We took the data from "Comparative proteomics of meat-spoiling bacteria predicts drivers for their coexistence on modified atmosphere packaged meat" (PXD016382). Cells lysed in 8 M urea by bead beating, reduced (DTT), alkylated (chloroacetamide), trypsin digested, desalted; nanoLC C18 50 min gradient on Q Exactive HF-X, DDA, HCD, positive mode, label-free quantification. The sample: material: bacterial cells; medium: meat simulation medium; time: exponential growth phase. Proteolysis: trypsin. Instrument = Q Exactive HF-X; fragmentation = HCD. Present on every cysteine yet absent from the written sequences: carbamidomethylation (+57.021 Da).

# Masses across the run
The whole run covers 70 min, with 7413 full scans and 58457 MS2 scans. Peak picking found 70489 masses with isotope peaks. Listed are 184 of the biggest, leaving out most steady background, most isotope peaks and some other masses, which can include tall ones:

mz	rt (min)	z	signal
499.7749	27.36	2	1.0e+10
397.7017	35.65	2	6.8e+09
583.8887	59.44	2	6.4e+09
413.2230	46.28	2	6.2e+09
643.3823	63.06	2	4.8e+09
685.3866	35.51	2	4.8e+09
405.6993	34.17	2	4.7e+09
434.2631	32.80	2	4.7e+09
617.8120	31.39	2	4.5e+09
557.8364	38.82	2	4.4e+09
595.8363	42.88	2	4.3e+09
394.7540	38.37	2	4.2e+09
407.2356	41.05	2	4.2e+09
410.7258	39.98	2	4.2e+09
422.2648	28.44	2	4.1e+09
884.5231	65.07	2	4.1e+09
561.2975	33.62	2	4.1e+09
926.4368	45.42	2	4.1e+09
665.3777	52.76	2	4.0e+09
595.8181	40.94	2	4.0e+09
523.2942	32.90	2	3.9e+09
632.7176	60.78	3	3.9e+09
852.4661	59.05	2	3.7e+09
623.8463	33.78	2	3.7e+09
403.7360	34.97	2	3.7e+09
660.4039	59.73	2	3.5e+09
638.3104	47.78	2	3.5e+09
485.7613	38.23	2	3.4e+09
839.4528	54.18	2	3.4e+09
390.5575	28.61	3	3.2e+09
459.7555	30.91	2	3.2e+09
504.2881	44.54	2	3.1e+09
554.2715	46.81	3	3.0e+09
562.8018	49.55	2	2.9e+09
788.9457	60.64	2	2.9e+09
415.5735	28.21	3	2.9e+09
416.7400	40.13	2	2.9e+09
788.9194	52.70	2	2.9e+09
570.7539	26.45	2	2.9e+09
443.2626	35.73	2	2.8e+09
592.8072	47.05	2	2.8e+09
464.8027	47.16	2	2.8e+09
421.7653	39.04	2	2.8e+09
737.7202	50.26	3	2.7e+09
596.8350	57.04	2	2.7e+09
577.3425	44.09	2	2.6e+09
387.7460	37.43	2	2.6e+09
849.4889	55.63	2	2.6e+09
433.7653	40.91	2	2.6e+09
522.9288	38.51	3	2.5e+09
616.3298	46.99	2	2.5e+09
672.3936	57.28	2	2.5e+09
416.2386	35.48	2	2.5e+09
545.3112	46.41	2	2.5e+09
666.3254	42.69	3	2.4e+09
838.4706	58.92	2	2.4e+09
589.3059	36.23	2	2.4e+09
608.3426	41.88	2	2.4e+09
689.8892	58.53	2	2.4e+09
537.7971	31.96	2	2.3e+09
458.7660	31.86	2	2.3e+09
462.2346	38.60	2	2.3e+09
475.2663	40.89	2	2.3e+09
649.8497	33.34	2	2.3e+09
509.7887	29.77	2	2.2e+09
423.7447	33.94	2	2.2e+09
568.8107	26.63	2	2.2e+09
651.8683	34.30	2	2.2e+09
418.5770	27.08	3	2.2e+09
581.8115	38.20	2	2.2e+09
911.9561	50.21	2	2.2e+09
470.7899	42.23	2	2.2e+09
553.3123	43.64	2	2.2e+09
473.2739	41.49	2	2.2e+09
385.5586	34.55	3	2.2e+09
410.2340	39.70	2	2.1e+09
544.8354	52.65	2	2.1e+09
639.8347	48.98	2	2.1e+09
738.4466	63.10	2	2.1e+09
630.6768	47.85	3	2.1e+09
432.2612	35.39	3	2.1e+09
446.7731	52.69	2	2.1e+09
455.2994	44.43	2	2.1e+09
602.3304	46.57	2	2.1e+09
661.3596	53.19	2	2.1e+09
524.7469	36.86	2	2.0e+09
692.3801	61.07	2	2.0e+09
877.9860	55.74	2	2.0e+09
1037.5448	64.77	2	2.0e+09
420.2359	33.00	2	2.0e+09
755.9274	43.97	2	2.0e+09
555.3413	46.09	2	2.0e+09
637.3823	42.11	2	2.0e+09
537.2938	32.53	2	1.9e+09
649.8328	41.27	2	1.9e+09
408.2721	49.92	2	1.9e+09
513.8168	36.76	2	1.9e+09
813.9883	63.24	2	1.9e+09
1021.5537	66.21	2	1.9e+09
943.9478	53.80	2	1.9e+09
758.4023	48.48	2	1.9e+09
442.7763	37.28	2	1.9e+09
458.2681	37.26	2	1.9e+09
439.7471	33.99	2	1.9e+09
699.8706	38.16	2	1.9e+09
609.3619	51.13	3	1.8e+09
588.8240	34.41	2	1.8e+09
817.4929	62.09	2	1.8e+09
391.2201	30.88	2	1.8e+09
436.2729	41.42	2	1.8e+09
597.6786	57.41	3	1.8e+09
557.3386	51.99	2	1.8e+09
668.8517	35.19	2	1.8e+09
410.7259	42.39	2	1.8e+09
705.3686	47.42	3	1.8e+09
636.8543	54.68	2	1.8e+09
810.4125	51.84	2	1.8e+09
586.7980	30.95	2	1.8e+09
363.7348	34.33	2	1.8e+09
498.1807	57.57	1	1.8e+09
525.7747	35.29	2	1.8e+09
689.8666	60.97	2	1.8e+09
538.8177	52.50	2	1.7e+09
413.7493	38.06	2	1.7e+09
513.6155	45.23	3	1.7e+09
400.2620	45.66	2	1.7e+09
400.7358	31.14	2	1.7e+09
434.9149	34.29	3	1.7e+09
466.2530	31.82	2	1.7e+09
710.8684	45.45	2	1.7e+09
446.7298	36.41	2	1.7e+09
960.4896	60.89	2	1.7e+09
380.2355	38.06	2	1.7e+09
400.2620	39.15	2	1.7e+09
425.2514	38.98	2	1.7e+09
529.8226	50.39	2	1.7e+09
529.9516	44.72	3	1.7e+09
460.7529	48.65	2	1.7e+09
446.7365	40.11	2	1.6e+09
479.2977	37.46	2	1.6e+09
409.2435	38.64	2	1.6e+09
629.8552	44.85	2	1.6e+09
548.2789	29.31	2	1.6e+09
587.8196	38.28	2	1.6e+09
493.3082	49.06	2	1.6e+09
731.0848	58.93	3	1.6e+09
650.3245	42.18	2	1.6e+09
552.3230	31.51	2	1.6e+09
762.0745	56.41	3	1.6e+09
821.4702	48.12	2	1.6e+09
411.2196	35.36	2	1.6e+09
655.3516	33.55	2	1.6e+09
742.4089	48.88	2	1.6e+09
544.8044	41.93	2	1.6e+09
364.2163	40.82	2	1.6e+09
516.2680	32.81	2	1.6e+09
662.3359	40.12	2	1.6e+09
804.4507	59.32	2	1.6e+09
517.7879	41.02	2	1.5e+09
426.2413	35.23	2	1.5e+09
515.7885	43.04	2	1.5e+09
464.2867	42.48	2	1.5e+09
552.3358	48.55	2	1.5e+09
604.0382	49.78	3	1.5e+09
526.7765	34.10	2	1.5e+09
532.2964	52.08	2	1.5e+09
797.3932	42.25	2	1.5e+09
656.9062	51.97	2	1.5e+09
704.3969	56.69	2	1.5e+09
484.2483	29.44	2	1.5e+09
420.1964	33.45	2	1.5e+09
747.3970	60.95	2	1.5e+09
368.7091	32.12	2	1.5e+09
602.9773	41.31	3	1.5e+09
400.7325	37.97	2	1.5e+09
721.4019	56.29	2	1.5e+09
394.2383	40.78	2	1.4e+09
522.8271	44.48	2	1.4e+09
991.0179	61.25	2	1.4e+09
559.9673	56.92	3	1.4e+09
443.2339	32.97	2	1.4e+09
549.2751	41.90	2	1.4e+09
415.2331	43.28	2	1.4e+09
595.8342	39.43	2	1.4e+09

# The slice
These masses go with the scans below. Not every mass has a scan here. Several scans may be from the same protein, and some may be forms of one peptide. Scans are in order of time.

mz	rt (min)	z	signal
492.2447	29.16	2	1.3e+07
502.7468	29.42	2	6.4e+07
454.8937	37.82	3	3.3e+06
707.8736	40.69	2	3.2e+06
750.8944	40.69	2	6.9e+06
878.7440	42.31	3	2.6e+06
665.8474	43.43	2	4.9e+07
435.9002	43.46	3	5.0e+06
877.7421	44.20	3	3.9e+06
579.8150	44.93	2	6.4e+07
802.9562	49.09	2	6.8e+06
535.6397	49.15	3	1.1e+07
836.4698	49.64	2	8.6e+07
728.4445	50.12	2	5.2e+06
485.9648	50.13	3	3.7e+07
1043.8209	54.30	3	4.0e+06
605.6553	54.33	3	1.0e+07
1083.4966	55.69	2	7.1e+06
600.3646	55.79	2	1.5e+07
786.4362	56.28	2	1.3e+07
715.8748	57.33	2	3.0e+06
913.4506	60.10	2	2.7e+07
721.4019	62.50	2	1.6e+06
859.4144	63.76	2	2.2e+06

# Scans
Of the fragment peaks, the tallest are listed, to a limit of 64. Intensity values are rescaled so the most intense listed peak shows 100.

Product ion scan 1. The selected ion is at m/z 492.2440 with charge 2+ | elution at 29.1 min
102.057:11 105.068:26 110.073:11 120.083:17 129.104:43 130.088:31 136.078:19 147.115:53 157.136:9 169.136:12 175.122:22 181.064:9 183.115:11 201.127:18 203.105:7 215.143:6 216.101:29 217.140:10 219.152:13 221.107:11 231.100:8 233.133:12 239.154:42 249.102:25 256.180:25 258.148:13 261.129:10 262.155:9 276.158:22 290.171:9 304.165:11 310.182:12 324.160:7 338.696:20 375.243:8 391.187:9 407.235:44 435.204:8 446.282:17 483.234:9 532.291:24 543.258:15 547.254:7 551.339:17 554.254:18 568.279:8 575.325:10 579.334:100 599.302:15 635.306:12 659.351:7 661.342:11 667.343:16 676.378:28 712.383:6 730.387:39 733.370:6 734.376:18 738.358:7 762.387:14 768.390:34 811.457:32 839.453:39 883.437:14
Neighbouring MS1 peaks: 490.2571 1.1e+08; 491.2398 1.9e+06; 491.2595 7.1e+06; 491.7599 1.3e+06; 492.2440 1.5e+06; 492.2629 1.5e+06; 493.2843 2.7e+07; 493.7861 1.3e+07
Sequence: SQTLYDEK
Confidence: 98%
From: Teichoic acid ABC transporter ATP-binding protein (CNY62_01045, A0A1D2LZJ6)
Ion assignments: imm. E 102.06, y1-H2O+ 129.10, y1-NH3+ 130.09, imm. Y 136.08, y1+ 147.12, b2+ 216.10, y2-H2O+ 258.15, y2+ 276.16, y3+ 391.19, y4+ 554.25, y5+ 667.34, y6+ 768.39

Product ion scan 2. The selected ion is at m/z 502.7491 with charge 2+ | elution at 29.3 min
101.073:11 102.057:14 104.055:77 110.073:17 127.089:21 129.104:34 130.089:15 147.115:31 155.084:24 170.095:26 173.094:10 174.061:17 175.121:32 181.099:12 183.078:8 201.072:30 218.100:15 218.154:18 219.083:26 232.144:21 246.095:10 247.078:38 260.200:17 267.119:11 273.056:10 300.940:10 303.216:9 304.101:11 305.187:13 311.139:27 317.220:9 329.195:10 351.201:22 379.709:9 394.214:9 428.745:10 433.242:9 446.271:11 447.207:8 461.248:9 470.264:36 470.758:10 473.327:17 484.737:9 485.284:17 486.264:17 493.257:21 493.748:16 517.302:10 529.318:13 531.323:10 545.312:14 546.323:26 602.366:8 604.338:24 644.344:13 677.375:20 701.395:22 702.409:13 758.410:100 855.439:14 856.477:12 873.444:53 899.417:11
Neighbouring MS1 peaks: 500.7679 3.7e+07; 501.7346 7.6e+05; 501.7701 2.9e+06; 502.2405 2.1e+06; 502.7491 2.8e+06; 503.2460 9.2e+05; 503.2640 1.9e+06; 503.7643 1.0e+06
Sequence: MDGPSAEVAK
Confidence: 99%
From: Teichoic acid ABC transporter ATP-binding protein (CNY62_01045, A0A1D2LZJ6)
Ion assignments: imm. E 102.06, imm. M 104.06, y1-H2O+ 129.10, y1-NH3+ 130.09, y1+ 147.12, y2+ 218.15, a2+ 219.08, b2+ 247.08, b3+ 304.10, y3+ 317.22, y7++ 351.20, y8++ 379.71, y4+ 446.27, precursor-H2O++ 493.75, y5+ 517.30, y6+ 604.34, y7+ 701.40, y8+ 758.41, y9-H2O+ 855.44, y9+ 873.44

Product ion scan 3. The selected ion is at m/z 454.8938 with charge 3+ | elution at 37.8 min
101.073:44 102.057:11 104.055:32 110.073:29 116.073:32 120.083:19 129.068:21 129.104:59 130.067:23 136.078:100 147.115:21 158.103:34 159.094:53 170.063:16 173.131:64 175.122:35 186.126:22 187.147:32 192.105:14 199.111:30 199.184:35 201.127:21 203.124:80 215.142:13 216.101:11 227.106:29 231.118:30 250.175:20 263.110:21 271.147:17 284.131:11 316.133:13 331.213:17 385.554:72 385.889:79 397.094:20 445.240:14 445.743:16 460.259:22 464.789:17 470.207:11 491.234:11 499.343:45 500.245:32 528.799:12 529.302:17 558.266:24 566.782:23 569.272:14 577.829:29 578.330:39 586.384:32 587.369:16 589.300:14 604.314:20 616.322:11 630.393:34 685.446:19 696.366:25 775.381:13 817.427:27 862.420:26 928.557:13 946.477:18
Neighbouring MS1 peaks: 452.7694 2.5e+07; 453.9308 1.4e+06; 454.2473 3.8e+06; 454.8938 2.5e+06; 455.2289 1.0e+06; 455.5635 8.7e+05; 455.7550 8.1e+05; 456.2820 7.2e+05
Sequence: MVWENVDDKAR
Confidence: 99%
From: Teichoic acid ABC transporter ATP-binding protein (CNY62_01045, A0A1D2LZJ6)
Ion assignments: imm. E 102.06, imm. M 104.06, imm. W 159.09, y1+ 175.12, a2+ 203.12, b2+ 231.12, y9-NH3++ 558.27, y9++ 566.78, y5+ 604.31, y10++ 616.32, y7+ 817.43, y8+ 946.48

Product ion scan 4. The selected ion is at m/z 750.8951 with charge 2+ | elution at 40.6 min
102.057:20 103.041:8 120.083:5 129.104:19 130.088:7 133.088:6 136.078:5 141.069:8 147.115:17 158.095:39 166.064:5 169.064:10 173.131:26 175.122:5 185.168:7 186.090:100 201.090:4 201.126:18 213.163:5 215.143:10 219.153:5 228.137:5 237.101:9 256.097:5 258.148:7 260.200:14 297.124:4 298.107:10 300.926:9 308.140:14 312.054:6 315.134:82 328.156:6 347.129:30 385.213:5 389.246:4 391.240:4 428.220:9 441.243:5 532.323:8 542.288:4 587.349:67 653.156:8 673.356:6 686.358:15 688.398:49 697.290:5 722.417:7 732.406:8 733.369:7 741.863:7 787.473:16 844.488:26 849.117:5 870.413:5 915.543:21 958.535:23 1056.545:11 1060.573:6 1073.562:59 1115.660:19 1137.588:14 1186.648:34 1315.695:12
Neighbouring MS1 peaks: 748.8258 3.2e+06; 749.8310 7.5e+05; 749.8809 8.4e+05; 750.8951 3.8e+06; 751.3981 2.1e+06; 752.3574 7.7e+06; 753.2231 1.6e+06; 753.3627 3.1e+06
Sequence: NAEIDNGVTPTELK
Confidence: 99%
From: Putative magnesium efflux pump (BTBSAS_10119, A0A2X0RVI5)
Ion assignments: imm. E 102.06, y1-H2O+ 129.10, y1-NH3+ 130.09, y1+ 147.12, a2+ 158.10, b2-NH3+ 169.06, int. VT-CO 173.13, b2+ 186.09, int. AE 201.09, int. VT 201.13, int. GVT 258.15, y2+ 260.20, b3-H2O+ 297.12, b3-NH3+ 298.11, b3+ 315.13, int. PTE 328.16, y3+ 389.25, b4+ 428.22, int. PTEL 441.24, y5+ 587.35, y6+ 688.40, b7-NH3+ 697.29, y7+ 787.47, y8+ 844.49, y9+ 958.54, y10-NH3+ 1056.55, y10+ 1073.56, y11+ 1186.65, y12+ 1315.70

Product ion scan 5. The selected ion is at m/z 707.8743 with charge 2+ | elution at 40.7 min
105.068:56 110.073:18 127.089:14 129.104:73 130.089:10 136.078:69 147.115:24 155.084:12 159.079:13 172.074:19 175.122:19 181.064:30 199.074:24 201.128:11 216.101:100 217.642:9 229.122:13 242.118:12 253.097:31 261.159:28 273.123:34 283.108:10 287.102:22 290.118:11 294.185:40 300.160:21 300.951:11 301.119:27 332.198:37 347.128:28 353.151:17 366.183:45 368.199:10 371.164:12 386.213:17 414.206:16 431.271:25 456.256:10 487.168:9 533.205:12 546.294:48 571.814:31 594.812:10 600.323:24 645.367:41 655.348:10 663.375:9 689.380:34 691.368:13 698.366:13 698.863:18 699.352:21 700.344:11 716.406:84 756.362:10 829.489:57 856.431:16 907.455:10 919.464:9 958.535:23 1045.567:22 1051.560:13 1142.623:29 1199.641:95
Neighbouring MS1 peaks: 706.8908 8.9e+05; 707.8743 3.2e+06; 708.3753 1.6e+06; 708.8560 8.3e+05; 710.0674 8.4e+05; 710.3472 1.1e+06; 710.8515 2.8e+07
Sequence: SQGPSEIAVDVANK
Confidence: 99%
From: Alpha-mannosidase (CNY62_00310, A0A1D2KUH3)
Ion assignments: int. GP-CO 127.09, y1-H2O+ 129.10, y1-NH3+ 130.09, y1+ 147.12, int. GP 155.08, b2-NH3+ 199.07, b2+ 216.10, int. GPS 242.12, y2+ 261.16, b3+ 273.12, y3+ 332.20, b4-NH3+ 353.15, int. GPSE 371.16, y4+ 431.27, y5+ 546.29, y11++ 571.81, y12++ 600.32, y6+ 645.37, y13-H2O++ 655.35, precursor-H2O++ 698.86, precursor-NH3++ 699.35, y7+ 716.41, y8+ 829.49, y9+ 958.54, y10+ 1045.57, y11+ 1142.62, y12+ 1199.64

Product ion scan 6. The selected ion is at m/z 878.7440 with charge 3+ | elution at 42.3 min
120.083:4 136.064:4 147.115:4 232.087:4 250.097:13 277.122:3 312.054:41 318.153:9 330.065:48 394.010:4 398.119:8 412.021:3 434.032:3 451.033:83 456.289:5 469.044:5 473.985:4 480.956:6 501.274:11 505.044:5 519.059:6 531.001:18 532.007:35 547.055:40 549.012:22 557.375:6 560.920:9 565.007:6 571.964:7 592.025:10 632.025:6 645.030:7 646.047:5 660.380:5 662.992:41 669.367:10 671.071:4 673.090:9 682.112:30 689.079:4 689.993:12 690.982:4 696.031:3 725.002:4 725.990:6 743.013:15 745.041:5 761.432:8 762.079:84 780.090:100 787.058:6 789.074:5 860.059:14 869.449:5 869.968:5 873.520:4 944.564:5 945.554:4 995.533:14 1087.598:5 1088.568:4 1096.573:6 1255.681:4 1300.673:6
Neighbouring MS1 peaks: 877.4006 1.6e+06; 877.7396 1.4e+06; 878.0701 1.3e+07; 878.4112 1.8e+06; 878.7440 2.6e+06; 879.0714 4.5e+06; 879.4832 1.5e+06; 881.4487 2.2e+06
Sequence: unassigned

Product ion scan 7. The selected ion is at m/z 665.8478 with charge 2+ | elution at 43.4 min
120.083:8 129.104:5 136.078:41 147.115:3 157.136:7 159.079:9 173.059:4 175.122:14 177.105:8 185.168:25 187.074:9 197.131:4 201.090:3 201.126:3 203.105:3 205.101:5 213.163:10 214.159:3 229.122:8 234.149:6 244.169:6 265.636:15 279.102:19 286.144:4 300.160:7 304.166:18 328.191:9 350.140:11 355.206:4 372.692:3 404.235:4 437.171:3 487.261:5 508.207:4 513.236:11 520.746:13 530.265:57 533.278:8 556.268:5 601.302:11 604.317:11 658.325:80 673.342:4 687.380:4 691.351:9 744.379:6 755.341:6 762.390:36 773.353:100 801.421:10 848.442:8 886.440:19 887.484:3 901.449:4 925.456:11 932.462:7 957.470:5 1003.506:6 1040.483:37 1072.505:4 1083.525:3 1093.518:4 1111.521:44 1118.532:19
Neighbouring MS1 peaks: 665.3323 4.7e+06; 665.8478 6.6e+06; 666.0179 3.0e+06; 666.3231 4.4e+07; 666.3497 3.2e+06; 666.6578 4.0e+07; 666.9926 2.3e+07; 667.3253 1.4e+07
Sequence: VLDAMNSLDQPK
Confidence: 99%
From: Teichoic acid ABC transporter ATP-binding protein (CNY62_01045, A0A1D2LZJ6)
Ion assignments: y1-H2O+ 129.10, y1+ 147.12, a2+ 185.17, b2+ 213.16, y2+ 244.17, b3+ 328.19, y3-NH3+ 355.21, y4+ 487.26, y6+ 687.38, y7+ 801.42, y8+ 932.46, y9+ 1003.51, y10+ 1118.53
Probable second peptide in the scan: KGFAEASAYDAIDGAPEER, 3+, precursor 666.32. Ions: y1+ 175.12, y2+ 304.17, b4+ 404.24, y4+ 530.27, b5+ 533.28, y5+ 601.30, b6+ 604.32, y6+ 658.33, b7+ 691.35, b8+ 762.39, y7+ 773.35, y8+ 886.44, b9+ 925.46, b10+ 1040.48, y10+ 1072.51, b11+ 1111.52

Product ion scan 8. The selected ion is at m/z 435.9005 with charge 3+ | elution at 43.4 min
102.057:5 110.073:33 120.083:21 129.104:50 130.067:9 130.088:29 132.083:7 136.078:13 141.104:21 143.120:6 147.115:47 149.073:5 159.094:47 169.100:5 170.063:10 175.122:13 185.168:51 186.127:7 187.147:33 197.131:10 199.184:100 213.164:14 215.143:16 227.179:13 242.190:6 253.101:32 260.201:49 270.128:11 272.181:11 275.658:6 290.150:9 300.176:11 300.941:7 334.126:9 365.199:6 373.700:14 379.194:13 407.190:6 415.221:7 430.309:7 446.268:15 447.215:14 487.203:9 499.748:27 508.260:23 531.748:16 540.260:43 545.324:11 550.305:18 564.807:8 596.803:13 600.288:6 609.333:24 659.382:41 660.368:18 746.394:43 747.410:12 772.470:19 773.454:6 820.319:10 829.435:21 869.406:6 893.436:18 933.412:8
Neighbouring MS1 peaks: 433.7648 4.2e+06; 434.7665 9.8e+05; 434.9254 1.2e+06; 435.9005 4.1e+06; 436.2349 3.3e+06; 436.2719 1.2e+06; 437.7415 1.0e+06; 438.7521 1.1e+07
Sequence: IIWM(ox)HYGELK
Confidence: 99%
From: Teichoic acid ABC transporter ATP-binding protein (CNY62_01045, A0A1D2LZJ6)
Ion assignments: imm. E 102.06, imm. H 110.07, y1-H2O+ 129.10, y1-NH3+ 130.09, imm. Y 136.08, y1+ 147.12, imm. W 159.09, a2+ 199.18, b2+ 227.18, y2-H2O+ 242.19, y2+ 260.20, int. IW-CO 272.18, int. IW 300.18, int. WM(ox) 334.13, y6++ 373.70, y7-CH4SO++ 415.22, y4+ 446.27, y7++ 447.22, int. HYGE 487.20, y8-CH4SO++ 508.26, y8-NH3++ 531.75, y8++ 540.26, y9-CH4SO++ 564.81, y9++ 596.80, y5+ 609.33, y6+ 746.39, y7-CH4SO+ 829.44, y7+ 893.44

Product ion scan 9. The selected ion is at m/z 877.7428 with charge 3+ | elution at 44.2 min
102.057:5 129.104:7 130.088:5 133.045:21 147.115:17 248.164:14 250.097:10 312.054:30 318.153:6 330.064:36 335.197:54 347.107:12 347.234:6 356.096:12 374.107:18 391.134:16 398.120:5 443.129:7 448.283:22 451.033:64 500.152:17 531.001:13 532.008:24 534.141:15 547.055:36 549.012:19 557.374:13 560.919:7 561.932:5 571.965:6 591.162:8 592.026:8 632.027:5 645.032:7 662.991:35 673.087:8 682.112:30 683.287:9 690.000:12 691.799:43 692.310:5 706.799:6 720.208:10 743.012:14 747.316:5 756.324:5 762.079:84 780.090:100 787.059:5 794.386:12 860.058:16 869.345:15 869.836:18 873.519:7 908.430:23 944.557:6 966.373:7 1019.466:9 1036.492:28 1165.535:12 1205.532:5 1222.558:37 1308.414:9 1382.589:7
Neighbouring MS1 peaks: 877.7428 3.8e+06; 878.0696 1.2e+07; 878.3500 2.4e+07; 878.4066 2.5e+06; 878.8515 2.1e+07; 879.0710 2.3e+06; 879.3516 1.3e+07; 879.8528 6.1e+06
Sequence: YHYDDSGQINSMEM(ox)ASTQPITVK
Confidence: 65%
Other contenders: YHYDDSGQINSM(ox)EMASTQPITVK 25%
From: Teichoic acid ABC transporter ATP-binding protein (CNY62_01045, A0A1D2LZJ6)
Ion assignments, taking the likeliest candidate: imm. E 102.06, y1-H2O+ 129.10, y1-NH3+ 130.09, y1+ 147.12, y3+ 347.23, y5+ 557.37, y8+ 873.52, y9+ 944.56, b8+ 966.37

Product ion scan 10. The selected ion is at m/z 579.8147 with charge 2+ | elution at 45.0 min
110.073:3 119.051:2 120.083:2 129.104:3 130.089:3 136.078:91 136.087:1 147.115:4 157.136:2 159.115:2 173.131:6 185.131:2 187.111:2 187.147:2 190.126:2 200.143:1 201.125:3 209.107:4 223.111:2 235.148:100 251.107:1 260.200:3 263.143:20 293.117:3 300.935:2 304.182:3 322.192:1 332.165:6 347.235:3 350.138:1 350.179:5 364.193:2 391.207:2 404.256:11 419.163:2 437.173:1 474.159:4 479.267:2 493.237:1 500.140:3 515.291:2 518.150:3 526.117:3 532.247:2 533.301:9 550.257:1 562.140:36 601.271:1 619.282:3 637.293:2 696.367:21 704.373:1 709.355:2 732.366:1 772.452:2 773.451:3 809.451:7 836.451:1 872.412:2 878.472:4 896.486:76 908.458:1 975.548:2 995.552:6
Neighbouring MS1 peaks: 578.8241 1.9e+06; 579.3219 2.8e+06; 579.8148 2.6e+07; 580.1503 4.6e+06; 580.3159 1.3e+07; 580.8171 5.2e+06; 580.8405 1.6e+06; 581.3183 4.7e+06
Sequence: YVSLYEGSLK
Confidence: 99%
From: Teichoic acid ABC transporter ATP-binding protein (CNY62_01045, A0A1D2LZJ6)
Ion assignments: y1-H2O+ 129.10, y1-NH3+ 130.09, imm. Y 136.08, y1+ 147.12, int. VS-CO 159.12, int. SL-CO 173.13, int. VS 187.11, int. SL 201.13, a2+ 235.15, y2+ 260.20, b2+ 263.14, int. YE 293.12, b3-H2O+ 332.17, y3+ 347.24, int. YEG 350.14, b3+ 350.18, int. SLY 364.19, y4+ 404.26, int. YEGS 437.17, int. SLYE 493.24, y5-H2O+ 515.29, y5+ 533.30, y6+ 696.37, y7+ 809.45, y8-H2O+ 878.47, y8+ 896.49, y9+ 995.55

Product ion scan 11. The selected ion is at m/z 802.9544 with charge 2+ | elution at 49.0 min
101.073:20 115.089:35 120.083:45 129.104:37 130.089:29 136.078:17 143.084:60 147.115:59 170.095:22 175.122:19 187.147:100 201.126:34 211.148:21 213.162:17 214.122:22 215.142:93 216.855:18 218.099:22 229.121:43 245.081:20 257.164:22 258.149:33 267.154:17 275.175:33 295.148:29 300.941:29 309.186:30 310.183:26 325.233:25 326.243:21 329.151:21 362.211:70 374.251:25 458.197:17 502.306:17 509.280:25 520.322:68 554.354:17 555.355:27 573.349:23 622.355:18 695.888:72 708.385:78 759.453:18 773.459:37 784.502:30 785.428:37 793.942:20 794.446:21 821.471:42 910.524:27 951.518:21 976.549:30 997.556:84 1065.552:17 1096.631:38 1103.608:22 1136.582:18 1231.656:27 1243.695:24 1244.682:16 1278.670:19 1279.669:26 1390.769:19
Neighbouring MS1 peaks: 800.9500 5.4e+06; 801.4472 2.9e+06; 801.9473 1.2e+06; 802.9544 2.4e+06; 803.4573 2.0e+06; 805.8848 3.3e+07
Sequence: TIFFVSHSLAQVQK
Confidence: 99%
From: Teichoic acid ABC transporter ATP-binding protein (CNY62_01045, A0A1D2LZJ6)
Ion assignments: imm. Q 101.07, imm. F 120.08, y1-H2O+ 129.10, y1-NH3+ 130.09, y1+ 147.12, a2+ 187.15, int. SL 201.13, b2+ 215.14, y2-H2O+ 257.16, y2-NH3+ 258.15, int. FF-CO 267.15, y2+ 275.18, int. FF 295.15, b3+ 362.21, y3+ 374.25, y4+ 502.31, b4+ 509.28, y5+ 573.35, y11++ 622.36, y12++ 695.89, y7+ 773.46, precursor-H2O++ 793.94, precursor-NH3++ 794.45, y8+ 910.52, y9+ 997.56, y10+ 1096.63, b10+ 1103.61, b11+ 1231.66, y11+ 1243.70, y12+ 1390.77

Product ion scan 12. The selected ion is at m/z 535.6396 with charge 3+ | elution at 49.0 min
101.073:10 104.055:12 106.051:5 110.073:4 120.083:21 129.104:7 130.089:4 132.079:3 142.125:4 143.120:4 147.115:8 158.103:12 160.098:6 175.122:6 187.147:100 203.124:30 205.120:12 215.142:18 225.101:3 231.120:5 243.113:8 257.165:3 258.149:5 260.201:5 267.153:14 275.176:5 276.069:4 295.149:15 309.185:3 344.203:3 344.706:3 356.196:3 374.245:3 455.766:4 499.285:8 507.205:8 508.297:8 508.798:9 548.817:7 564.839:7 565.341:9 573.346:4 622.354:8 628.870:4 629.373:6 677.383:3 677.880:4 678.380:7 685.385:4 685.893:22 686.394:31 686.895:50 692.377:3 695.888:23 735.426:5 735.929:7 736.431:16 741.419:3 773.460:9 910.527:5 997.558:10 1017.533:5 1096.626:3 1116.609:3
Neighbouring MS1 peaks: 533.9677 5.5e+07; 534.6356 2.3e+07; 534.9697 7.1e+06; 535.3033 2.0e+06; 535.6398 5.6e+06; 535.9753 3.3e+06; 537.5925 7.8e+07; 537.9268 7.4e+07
The same neutral mass as scan 11, at another charge and at about the same time. The peaks in common include that scan's y3+, y5+, y7+, y8+, y9+, y10+, y11++ and y12++.
Sequence: TIFFVSHSLAQVQK
Confidence: 99%
From: Teichoic acid ABC transporter ATP-binding protein (CNY62_01045, A0A1D2LZJ6)
Ion assignments: imm. Q 101.07, imm. H 110.07, imm. F 120.08, y1-H2O+ 129.10, y1-NH3+ 130.09, y1+ 147.12, a2+ 187.15, b2+ 215.14, y2-H2O+ 257.17, y2-NH3+ 258.15, y2+ 275.18, b3-H2O+ 344.20, int. QVQ 356.20, y3+ 374.25, y8++ 455.77, y9++ 499.29, y10++ 548.82, y5+ 573.35, y11++ 622.35, y12++ 695.89, y7+ 773.46, y8+ 910.53, y9+ 997.56, y10+ 1096.63

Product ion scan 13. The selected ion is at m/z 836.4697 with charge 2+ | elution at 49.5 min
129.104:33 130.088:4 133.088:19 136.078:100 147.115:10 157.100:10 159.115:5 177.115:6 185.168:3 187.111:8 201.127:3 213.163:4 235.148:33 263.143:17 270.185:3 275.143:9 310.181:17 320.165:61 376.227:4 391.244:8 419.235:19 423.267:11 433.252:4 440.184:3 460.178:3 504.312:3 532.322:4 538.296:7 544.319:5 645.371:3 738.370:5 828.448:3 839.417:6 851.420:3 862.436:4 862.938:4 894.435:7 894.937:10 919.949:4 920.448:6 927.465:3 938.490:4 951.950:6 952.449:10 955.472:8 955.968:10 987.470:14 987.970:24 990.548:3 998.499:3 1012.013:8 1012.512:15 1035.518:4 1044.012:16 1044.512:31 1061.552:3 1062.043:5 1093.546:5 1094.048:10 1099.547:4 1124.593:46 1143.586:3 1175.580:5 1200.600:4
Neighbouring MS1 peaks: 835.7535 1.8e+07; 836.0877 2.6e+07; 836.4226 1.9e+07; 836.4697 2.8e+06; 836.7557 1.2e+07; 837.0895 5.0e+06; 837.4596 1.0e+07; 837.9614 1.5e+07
Sequence: VSVKDVSKQYDLYK
Confidence: 55%
From: Teichoic acid ABC transporter ATP-binding protein (CNY62_01045, A0A1D2LZJ6), if the peptide is right
Ion assignments: y1-H2O+ 129.10, y1-NH3+ 130.09, imm. Y 136.08, y1+ 147.12, a2+ 159.12, b2+ 187.11, y2+ 310.18, y3+ 423.27, y4+ 538.30

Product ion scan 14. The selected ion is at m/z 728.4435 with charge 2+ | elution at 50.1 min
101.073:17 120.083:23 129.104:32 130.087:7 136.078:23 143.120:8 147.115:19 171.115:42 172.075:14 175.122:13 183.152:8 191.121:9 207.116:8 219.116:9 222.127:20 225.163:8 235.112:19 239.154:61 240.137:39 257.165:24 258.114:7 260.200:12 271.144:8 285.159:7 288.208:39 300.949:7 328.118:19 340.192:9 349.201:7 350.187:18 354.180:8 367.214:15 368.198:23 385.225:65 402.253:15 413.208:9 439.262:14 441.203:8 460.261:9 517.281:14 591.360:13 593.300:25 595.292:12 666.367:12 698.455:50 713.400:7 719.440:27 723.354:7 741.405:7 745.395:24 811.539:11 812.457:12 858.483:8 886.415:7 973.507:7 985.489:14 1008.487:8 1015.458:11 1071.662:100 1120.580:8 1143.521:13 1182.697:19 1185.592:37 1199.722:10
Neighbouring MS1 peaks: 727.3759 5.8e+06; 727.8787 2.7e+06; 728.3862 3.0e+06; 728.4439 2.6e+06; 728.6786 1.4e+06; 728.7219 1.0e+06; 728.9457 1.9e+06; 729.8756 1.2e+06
Sequence: QKQPYLPLEVIK
Confidence: 99%
From: Teichoic acid ABC transporter ATP-binding protein (CNY62_01045, A0A1D2LZJ6)
Ion assignments: a1+ 101.07, y1-H2O+ 129.10, y1-NH3+ 130.09, imm. Y 136.08, y1+ 147.12, b2-H2O+ 239.15, b2-NH3+ 240.14, b2+ 257.17, y2+ 260.20, int. PLE 340.19, b3-H2O+ 367.21, b3-NH3+ 368.20, b3+ 385.23, int. PLEV 439.26, int. KQPY 517.28, y10-H2O++ 591.36, y6+ 698.46, int. PYLPLE 713.40, precursor-H2O++ 719.44, b6-NH3+ 741.41, y7+ 811.54, y9+ 1071.66, y10-NH3+ 1182.70, y10+ 1199.72

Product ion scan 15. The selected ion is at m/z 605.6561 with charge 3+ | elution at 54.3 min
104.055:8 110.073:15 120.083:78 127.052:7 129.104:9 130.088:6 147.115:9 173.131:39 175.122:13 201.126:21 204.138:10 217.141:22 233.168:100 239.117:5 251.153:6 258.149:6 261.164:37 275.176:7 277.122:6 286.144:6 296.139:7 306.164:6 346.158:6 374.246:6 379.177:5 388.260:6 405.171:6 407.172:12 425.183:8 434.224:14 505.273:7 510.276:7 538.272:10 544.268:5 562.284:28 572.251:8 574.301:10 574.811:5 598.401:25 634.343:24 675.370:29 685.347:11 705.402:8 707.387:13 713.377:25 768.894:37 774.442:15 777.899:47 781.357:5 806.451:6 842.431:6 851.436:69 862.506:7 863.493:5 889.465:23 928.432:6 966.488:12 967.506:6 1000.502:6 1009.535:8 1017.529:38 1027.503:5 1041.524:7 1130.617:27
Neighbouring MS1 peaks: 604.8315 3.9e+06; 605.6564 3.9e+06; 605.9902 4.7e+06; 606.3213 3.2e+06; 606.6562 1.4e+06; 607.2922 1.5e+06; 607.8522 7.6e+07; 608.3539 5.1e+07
Sequence: IFEGTHLQDVLQQMR
Confidence: 99%
From: Putative magnesium efflux pump (BTBSAS_10119, A0A2X0RVI5)
Ion assignments: imm. M 104.06, imm. H 110.07, imm. F 120.08, y1+ 175.12, a2+ 233.17, int. TH 239.12, int. HL 251.15, b2+ 261.16, int. FE 277.12, int. GTH 296.14, y2+ 306.16, int. EGTH 425.18, y3+ 434.22, y4+ 562.28, y10++ 634.34, y5+ 675.37, b6+ 685.35, y12++ 713.38, y13-H2O++ 768.89, y6+ 774.44, y13++ 777.90, y14-H2O++ 842.43, y14++ 851.44, y7+ 889.47, y8-NH3+ 1000.50, y8+ 1017.53, b9+ 1041.52, y9+ 1130.62

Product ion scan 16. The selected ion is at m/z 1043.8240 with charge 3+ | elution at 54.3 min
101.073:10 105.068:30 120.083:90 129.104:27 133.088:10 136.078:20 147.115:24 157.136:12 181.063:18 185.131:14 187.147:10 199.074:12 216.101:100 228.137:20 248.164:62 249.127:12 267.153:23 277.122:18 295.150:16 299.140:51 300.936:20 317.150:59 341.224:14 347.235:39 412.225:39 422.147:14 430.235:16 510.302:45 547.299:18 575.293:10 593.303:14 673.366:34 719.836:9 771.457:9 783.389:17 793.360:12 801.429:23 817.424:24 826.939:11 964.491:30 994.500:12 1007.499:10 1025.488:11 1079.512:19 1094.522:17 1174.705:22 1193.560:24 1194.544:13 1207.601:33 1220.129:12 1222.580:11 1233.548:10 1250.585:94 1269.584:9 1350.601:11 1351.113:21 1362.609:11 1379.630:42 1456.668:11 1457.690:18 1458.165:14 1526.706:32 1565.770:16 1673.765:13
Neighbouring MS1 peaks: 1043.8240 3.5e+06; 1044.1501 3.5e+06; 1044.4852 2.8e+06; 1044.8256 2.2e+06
Sequence: SQTLYDEKEQSFFFEGNDYQYYVTK
Confidence: 99%
From: Teichoic acid ABC transporter ATP-binding protein (CNY62_01045, A0A1D2LZJ6)
Ion assignments: imm. Q 101.07, imm. F 120.08, y1-H2O+ 129.10, imm. Y 136.08, y1+ 147.12, b2-NH3+ 199.07, b2+ 216.10, y2+ 248.16, int. FE-CO 249.13, int. FF-CO 267.15, int. FE 277.12, int. FF 295.15, b3-H2O+ 299.14, b3+ 317.15, y3+ 347.24, b4-H2O+ 412.23, b4+ 430.24, y4+ 510.30, b5-H2O+ 575.29, b5+ 593.30, y5+ 673.37, b12-H2O++ 719.84, y6+ 801.43, y7+ 964.49, y8+ 1079.51, b9+ 1094.52, y9+ 1193.56, b10+ 1222.58, y10-NH3+ 1233.55, y10+ 1250.59, y21++ 1350.60, y21++ 13C 1351.11, y11-NH3+ 1362.61, y11+ 1379.63, b12+ 1456.67, y23++ 1457.69, y12+ 1526.71, y13+ 1673.77

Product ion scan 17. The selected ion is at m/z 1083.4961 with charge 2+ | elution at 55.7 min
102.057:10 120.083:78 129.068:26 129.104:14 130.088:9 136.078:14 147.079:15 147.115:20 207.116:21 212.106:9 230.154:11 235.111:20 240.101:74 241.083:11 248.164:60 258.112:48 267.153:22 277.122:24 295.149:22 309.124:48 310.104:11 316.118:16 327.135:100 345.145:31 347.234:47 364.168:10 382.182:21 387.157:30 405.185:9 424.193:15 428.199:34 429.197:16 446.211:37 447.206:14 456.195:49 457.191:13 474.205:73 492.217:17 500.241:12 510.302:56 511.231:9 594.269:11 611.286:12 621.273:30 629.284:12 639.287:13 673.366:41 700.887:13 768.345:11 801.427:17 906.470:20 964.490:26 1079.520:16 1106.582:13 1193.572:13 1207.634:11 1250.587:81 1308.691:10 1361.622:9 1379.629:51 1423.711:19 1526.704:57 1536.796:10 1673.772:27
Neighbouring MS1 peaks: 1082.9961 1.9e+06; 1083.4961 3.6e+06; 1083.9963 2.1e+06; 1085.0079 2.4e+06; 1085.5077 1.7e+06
Sequence: EQSFFFEGNDYQYYVTK selected as M+1
Confidence: 99%
From: Teichoic acid ABC transporter ATP-binding protein (CNY62_01045, A0A1D2LZJ6)
Ion assignments: a1+ 102.06, imm. F 120.08, y1-H2O+ 129.10, y1-NH3+ 130.09, imm. Y 136.08, y1+ 147.12, int. SF-CO 207.12, y2-H2O+ 230.15, int. SF 235.11, b2-H2O+ 240.10, b2-NH3+ 241.08, y2+ 248.16, b2+ 258.11, int. FF-CO 267.15, int. FE 277.12, int. FF 295.15, b3-H2O+ 327.14, b3+ 345.15, y3+ 347.23, int. SFF-H2O 364.17, int. SFF 382.18, int. FFE 424.19, b4-H2O+ 474.21, b4+ 492.22, y4+ 510.30, b5-H2O+ 621.27, b5+ 639.29, y5+ 673.37, b6-H2O+ 768.35, y6+ 801.43, y7+ 964.49, y8+ 1079.52, y9+ 1193.57, y10+ 1250.59, y11-H2O+ 1361.62, y11+ 1379.63, y12+ 1526.70, y13+ 1673.77

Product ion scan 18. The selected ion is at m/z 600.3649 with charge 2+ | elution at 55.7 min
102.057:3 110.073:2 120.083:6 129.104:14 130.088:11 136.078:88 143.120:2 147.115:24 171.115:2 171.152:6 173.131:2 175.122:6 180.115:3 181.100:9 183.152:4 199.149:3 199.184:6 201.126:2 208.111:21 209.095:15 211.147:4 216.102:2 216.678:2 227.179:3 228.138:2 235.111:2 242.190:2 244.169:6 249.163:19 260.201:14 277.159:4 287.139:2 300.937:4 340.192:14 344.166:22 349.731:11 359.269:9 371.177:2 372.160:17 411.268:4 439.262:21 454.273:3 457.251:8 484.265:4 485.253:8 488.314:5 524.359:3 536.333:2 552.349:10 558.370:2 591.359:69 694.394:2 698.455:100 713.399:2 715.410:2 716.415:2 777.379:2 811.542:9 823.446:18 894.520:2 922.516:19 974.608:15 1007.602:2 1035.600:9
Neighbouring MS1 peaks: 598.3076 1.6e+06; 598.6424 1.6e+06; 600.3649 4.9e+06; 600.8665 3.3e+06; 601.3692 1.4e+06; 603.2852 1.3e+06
Compared with scan 14, this peptide measures about 256.16 Da lighter. The peaks in common include scan 14's y1+, y2+, y6+ and y7+.
Sequence: QPYLPLEVIK
Confidence: 99%
From: Teichoic acid ABC transporter ATP-binding protein (CNY62_01045, A0A1D2LZJ6)
Ion assignments: imm. E 102.06, y1-H2O+ 129.10, y1-NH3+ 130.09, imm. Y 136.08, y1+ 147.12, int. LP-CO 183.15, b2-H2O+ 208.11, b2-NH3+ 209.10, int. LP 211.15, y2-H2O+ 242.19, int. YL-CO 249.16, y2+ 260.20, int. YL 277.16, int. PLE 340.19, y6++ 349.73, y3+ 359.27, b3-H2O+ 371.18, b3-NH3+ 372.16, int. PLEV 439.26, b4-H2O+ 484.27, y4+ 488.31, y9++ 536.33, int. PLEVI 552.35, precursor-H2O++ 591.36, y6+ 698.46, int. PYLPLE 713.40, y7+ 811.54, b7-H2O+ 823.45, b8-H2O+ 922.52, y8+ 974.61, b9-H2O+ 1035.60

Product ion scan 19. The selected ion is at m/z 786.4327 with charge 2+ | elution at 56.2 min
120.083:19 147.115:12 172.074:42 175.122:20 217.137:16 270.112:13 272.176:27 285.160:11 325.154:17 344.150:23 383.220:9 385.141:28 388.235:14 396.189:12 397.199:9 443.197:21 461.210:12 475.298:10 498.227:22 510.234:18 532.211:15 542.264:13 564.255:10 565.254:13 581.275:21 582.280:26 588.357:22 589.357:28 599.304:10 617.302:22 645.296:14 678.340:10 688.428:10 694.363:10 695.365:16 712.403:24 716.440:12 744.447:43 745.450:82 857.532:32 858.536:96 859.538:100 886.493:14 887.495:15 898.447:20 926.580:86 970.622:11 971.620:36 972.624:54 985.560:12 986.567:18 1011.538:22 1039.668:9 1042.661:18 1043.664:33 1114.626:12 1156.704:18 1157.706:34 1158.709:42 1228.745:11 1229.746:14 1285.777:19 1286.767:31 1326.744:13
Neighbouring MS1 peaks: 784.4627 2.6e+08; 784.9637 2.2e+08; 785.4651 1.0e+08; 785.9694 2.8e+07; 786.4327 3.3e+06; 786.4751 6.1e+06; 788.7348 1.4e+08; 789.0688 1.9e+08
Sequence: LDDLQVQEIMIPR selected as M+2
Confidence: 55%
From: Putative magnesium efflux pump (BTBSAS_10119, A0A2X0RVI5), if the peptide is right
Ion assignments: y1+ 175.12, y2+ 272.18, b3+ 344.15, y7+ 886.49, y7+ 13C 887.50, y8+ 985.56, y8+ 13C 986.57

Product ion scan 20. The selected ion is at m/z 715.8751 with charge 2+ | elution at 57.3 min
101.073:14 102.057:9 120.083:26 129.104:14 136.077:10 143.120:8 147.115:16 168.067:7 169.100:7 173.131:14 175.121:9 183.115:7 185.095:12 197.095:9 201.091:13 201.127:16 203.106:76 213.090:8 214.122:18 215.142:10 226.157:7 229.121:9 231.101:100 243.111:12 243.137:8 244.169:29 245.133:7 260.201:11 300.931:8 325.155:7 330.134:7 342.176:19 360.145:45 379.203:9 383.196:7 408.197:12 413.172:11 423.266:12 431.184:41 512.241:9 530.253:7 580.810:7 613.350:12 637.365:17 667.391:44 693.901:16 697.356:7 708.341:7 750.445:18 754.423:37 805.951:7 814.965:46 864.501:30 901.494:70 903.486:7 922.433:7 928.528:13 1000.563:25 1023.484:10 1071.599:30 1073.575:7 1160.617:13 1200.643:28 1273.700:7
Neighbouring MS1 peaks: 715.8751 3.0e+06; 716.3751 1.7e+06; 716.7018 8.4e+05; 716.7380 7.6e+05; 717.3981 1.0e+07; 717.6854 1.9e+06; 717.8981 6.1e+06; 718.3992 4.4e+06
Sequence: TEEAVFSPFYLK
Confidence: 99%
From: Alpha-mannosidase (CNY62_00310, A0A1D2KUH3)
Ion assignments: imm. E 102.06, imm. F 120.08, y1-H2O+ 129.10, imm. Y 136.08, y1+ 147.12, int. SP 185.10, int. EA 201.09, a2+ 203.11, b2-H2O+ 213.09, b2+ 231.10, int. PF 245.13, y2+ 260.20, int. EEA 330.13, b3+ 360.15, int. PFY 408.20, b4-H2O+ 413.17, y3+ 423.27, b4+ 431.18, b5-H2O+ 512.24, b5+ 530.25, y5+ 667.39, y6+ 754.42, y7+ 901.49, y8+ 1000.56, y9+ 1071.60, y10+ 1200.64

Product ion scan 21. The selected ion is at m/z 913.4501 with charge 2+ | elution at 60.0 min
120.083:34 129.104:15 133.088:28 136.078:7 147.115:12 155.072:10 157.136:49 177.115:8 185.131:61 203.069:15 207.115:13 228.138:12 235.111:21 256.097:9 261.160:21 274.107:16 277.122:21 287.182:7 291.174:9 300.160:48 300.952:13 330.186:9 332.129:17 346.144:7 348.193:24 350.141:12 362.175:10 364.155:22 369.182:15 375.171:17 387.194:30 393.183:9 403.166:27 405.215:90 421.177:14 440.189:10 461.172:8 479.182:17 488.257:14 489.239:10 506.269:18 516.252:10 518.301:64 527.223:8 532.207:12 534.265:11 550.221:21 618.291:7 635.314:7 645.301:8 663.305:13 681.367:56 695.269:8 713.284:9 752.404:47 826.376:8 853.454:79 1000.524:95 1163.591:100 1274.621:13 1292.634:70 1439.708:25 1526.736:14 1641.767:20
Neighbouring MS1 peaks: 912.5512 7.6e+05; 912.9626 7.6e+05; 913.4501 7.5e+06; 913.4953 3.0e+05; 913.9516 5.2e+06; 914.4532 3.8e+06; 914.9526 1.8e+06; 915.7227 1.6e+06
Sequence: IADSFEYFTAYLGSNK
Confidence: 99%
From: Teichoic acid ABC transporter ATP-binding protein (CNY62_01045, A0A1D2LZJ6)
Ion assignments: imm. F 120.08, y1-H2O+ 129.10, imm. Y 136.08, y1+ 147.12, a2+ 157.14, b2+ 185.13, int. DS 203.07, int. SF-CO 207.12, int. SF 235.11, int. ADS-H2O 256.10, y2+ 261.16, int. ADS 274.11, int. FE 277.12, b3+ 300.16, y3-H2O+ 330.19, int. DSF-H2O 332.13, int. SFE-H2O 346.14, y3+ 348.19, int. DSF 350.14, int. SFE 364.16, b4-H2O+ 369.18, b4+ 387.19, y4+ 405.22, int. ADSF 421.18, int. FEY 440.19, int. DSFE 479.18, a5+ 506.27, b5-H2O+ 516.25, y5+ 518.30, int. SFEY 527.22, b5+ 534.27, a6+ 635.31, b6-H2O+ 645.30, b6+ 663.31, y6+ 681.37, y7+ 752.40, b7+ 826.38, y8+ 853.45, y9+ 1000.52, y10+ 1163.59, y11-H2O+ 1274.62, y11+ 1292.63, y12+ 1439.71, y13+ 1526.74, y14+ 1641.77

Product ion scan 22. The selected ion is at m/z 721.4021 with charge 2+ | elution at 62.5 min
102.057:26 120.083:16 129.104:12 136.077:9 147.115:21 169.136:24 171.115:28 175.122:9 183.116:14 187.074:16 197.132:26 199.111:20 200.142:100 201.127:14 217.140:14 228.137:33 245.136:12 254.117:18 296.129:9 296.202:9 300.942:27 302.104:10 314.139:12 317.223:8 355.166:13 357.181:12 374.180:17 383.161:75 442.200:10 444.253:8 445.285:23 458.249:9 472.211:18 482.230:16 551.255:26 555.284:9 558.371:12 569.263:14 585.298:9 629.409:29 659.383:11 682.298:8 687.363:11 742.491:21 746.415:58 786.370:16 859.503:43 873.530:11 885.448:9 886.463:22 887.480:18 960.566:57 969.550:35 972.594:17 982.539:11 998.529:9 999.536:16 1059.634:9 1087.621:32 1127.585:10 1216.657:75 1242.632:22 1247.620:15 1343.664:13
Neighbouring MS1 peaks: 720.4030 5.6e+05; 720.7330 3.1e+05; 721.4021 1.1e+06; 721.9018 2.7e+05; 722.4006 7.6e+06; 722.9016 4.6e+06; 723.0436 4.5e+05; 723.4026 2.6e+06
Sequence: VN(-nh3)GEVSMIAIGAGLK
Confidence: 70%
From: Teichoic acid ABC transporter ATP-binding protein (CNY62_01045, A0A1D2LZJ6), if the peptide is right
Ion assignments: imm. E 102.06, y1-H2O+ 129.10, y1+ 147.12, b3+ 254.12, y3+ 317.22, a4+ 355.17, b4+ 383.16, y5+ 445.29, b5+ 482.23, b6-H2O+ 551.26, y6+ 558.37, b6+ 569.26, y7+ 629.41, b7-H2O+ 682.30, y8+ 742.49, y9+ 873.53, y10+ 960.57, y11+ 1059.63

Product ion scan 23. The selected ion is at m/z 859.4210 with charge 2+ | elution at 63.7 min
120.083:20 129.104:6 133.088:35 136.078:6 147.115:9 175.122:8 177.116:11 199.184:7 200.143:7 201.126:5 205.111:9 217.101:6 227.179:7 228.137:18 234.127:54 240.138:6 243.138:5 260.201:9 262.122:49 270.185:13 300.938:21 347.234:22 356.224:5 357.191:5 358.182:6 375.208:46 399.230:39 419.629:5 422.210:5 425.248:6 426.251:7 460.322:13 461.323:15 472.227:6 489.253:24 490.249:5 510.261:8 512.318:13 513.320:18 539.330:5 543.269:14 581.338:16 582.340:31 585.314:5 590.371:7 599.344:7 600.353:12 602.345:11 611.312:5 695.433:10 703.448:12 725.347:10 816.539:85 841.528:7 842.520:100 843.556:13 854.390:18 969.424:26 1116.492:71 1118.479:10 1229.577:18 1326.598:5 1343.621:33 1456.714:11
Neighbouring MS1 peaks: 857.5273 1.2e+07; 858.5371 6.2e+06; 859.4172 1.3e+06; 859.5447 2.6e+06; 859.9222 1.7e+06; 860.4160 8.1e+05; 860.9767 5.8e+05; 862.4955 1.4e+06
Sequence: NFLNIFDENTGFMR
Confidence: 99%
From: Alpha-mannosidase (CNY62_00310, A0A1D2KUH3)
Ion assignments: imm. F 120.08, y1+ 175.12, a2+ 234.13, b2+ 262.12, b3-NH3+ 358.18, b3+ 375.21, b4-NH3+ 472.23, b4+ 489.25, y4+ 510.26, b5-NH3+ 585.31, b5+ 602.35, y5+ 611.31, y6+ 725.35, y7+ 854.39, y8+ 969.42, y9+ 1116.49, y10+ 1229.58, y11-NH3+ 1326.60, y11+ 1343.62, y12+ 1456.71

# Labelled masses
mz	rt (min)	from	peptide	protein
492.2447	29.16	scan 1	SQTLYDEK	Teichoic acid ABC transporter ATP-binding protein (A0A1D2LZJ6)
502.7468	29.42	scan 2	MDGPSAEVAK	Teichoic acid ABC transporter ATP-binding protein (A0A1D2LZJ6)
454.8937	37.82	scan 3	MVWENVDDKAR	Teichoic acid ABC transporter ATP-binding protein (A0A1D2LZJ6)
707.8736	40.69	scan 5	SQGPSEIAVDVANK	Alpha-mannosidase (A0A1D2KUH3)
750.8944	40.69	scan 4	NAEIDNGVTPTELK	Putative magnesium efflux pump (A0A2X0RVI5)
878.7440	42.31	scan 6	unlabelled	-
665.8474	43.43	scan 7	VLDAMNSLDQPK	Teichoic acid ABC transporter ATP-binding protein (A0A1D2LZJ6)
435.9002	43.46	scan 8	IIWM(ox)HYGELK	Teichoic acid ABC transporter ATP-binding protein (A0A1D2LZJ6)
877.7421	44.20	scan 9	YHYDDSGQINSMEM(ox)ASTQPITVK (site uncertain)	Teichoic acid ABC transporter ATP-binding protein (A0A1D2LZJ6)
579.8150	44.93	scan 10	YVSLYEGSLK	Teichoic acid ABC transporter ATP-binding protein (A0A1D2LZJ6)
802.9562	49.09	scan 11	TIFFVSHSLAQVQK	Teichoic acid ABC transporter ATP-binding protein (A0A1D2LZJ6)
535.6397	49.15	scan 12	TIFFVSHSLAQVQK	Teichoic acid ABC transporter ATP-binding protein (A0A1D2LZJ6)
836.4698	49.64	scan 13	VSVKDVSKQYDLYK (uncertain)	Teichoic acid ABC transporter ATP-binding protein (A0A1D2LZJ6), if the peptide is right
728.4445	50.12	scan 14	QKQPYLPLEVIK	Teichoic acid ABC transporter ATP-binding protein (A0A1D2LZJ6)
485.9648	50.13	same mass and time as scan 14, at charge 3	QKQPYLPLEVIK	Teichoic acid ABC transporter ATP-binding protein (A0A1D2LZJ6)
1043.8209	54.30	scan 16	SQTLYDEKEQSFFFEGNDYQYYVTK	Teichoic acid ABC transporter ATP-binding protein (A0A1D2LZJ6)
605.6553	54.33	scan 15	IFEGTHLQDVLQQMR	Putative magnesium efflux pump (A0A2X0RVI5)
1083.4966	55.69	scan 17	EQSFFFEGNDYQYYVTK selected as M+1	Teichoic acid ABC transporter ATP-binding protein (A0A1D2LZJ6)
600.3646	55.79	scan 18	QPYLPLEVIK	Teichoic acid ABC transporter ATP-binding protein (A0A1D2LZJ6)
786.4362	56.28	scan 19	LDDLQVQEIMIPR selected as M+2 (uncertain)	Putative magnesium efflux pump (A0A2X0RVI5), if the peptide is right
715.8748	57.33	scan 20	TEEAVFSPFYLK	Alpha-mannosidase (A0A1D2KUH3)
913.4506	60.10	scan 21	IADSFEYFTAYLGSNK	Teichoic acid ABC transporter ATP-binding protein (A0A1D2LZJ6)
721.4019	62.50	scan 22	VN(-nh3)GEVSMIAIGAGLK (uncertain)	Teichoic acid ABC transporter ATP-binding protein (A0A1D2LZJ6), if the peptide is right
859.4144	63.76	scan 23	NFLNIFDENTGFMR	Alpha-mannosidase (A0A1D2KUH3)

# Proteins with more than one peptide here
- Scans 1, 2, 3, 7, 8, 9, 10, 11, 12, 14, 16, 17, 18 and 21: 13 peptides of Teichoic acid ABC transporter ATP-binding protein (CNY62_01045, A0A1D2LZJ6). These scans cover residues 195-208, 213-232, 260-271, 342-352, 431-446, 449-460, 463-495 and 502-526 of its 534 residues. Scans 13 and 22 may belong here too.
- Scans 4 and 15: 2 peptides of Putative magnesium efflux pump (BTBSAS_10119, A0A2X0RVI5). These scans cover residues 172-185 and 295-309 of its 431 residues. Scan 19 may belong here too.
- Scans 5, 20 and 23: 3 peptides of Alpha-mannosidase (CNY62_00310, A0A1D2KUH3). These scans cover residues 102-113, 150-163 and 476-489 of its 734 residues.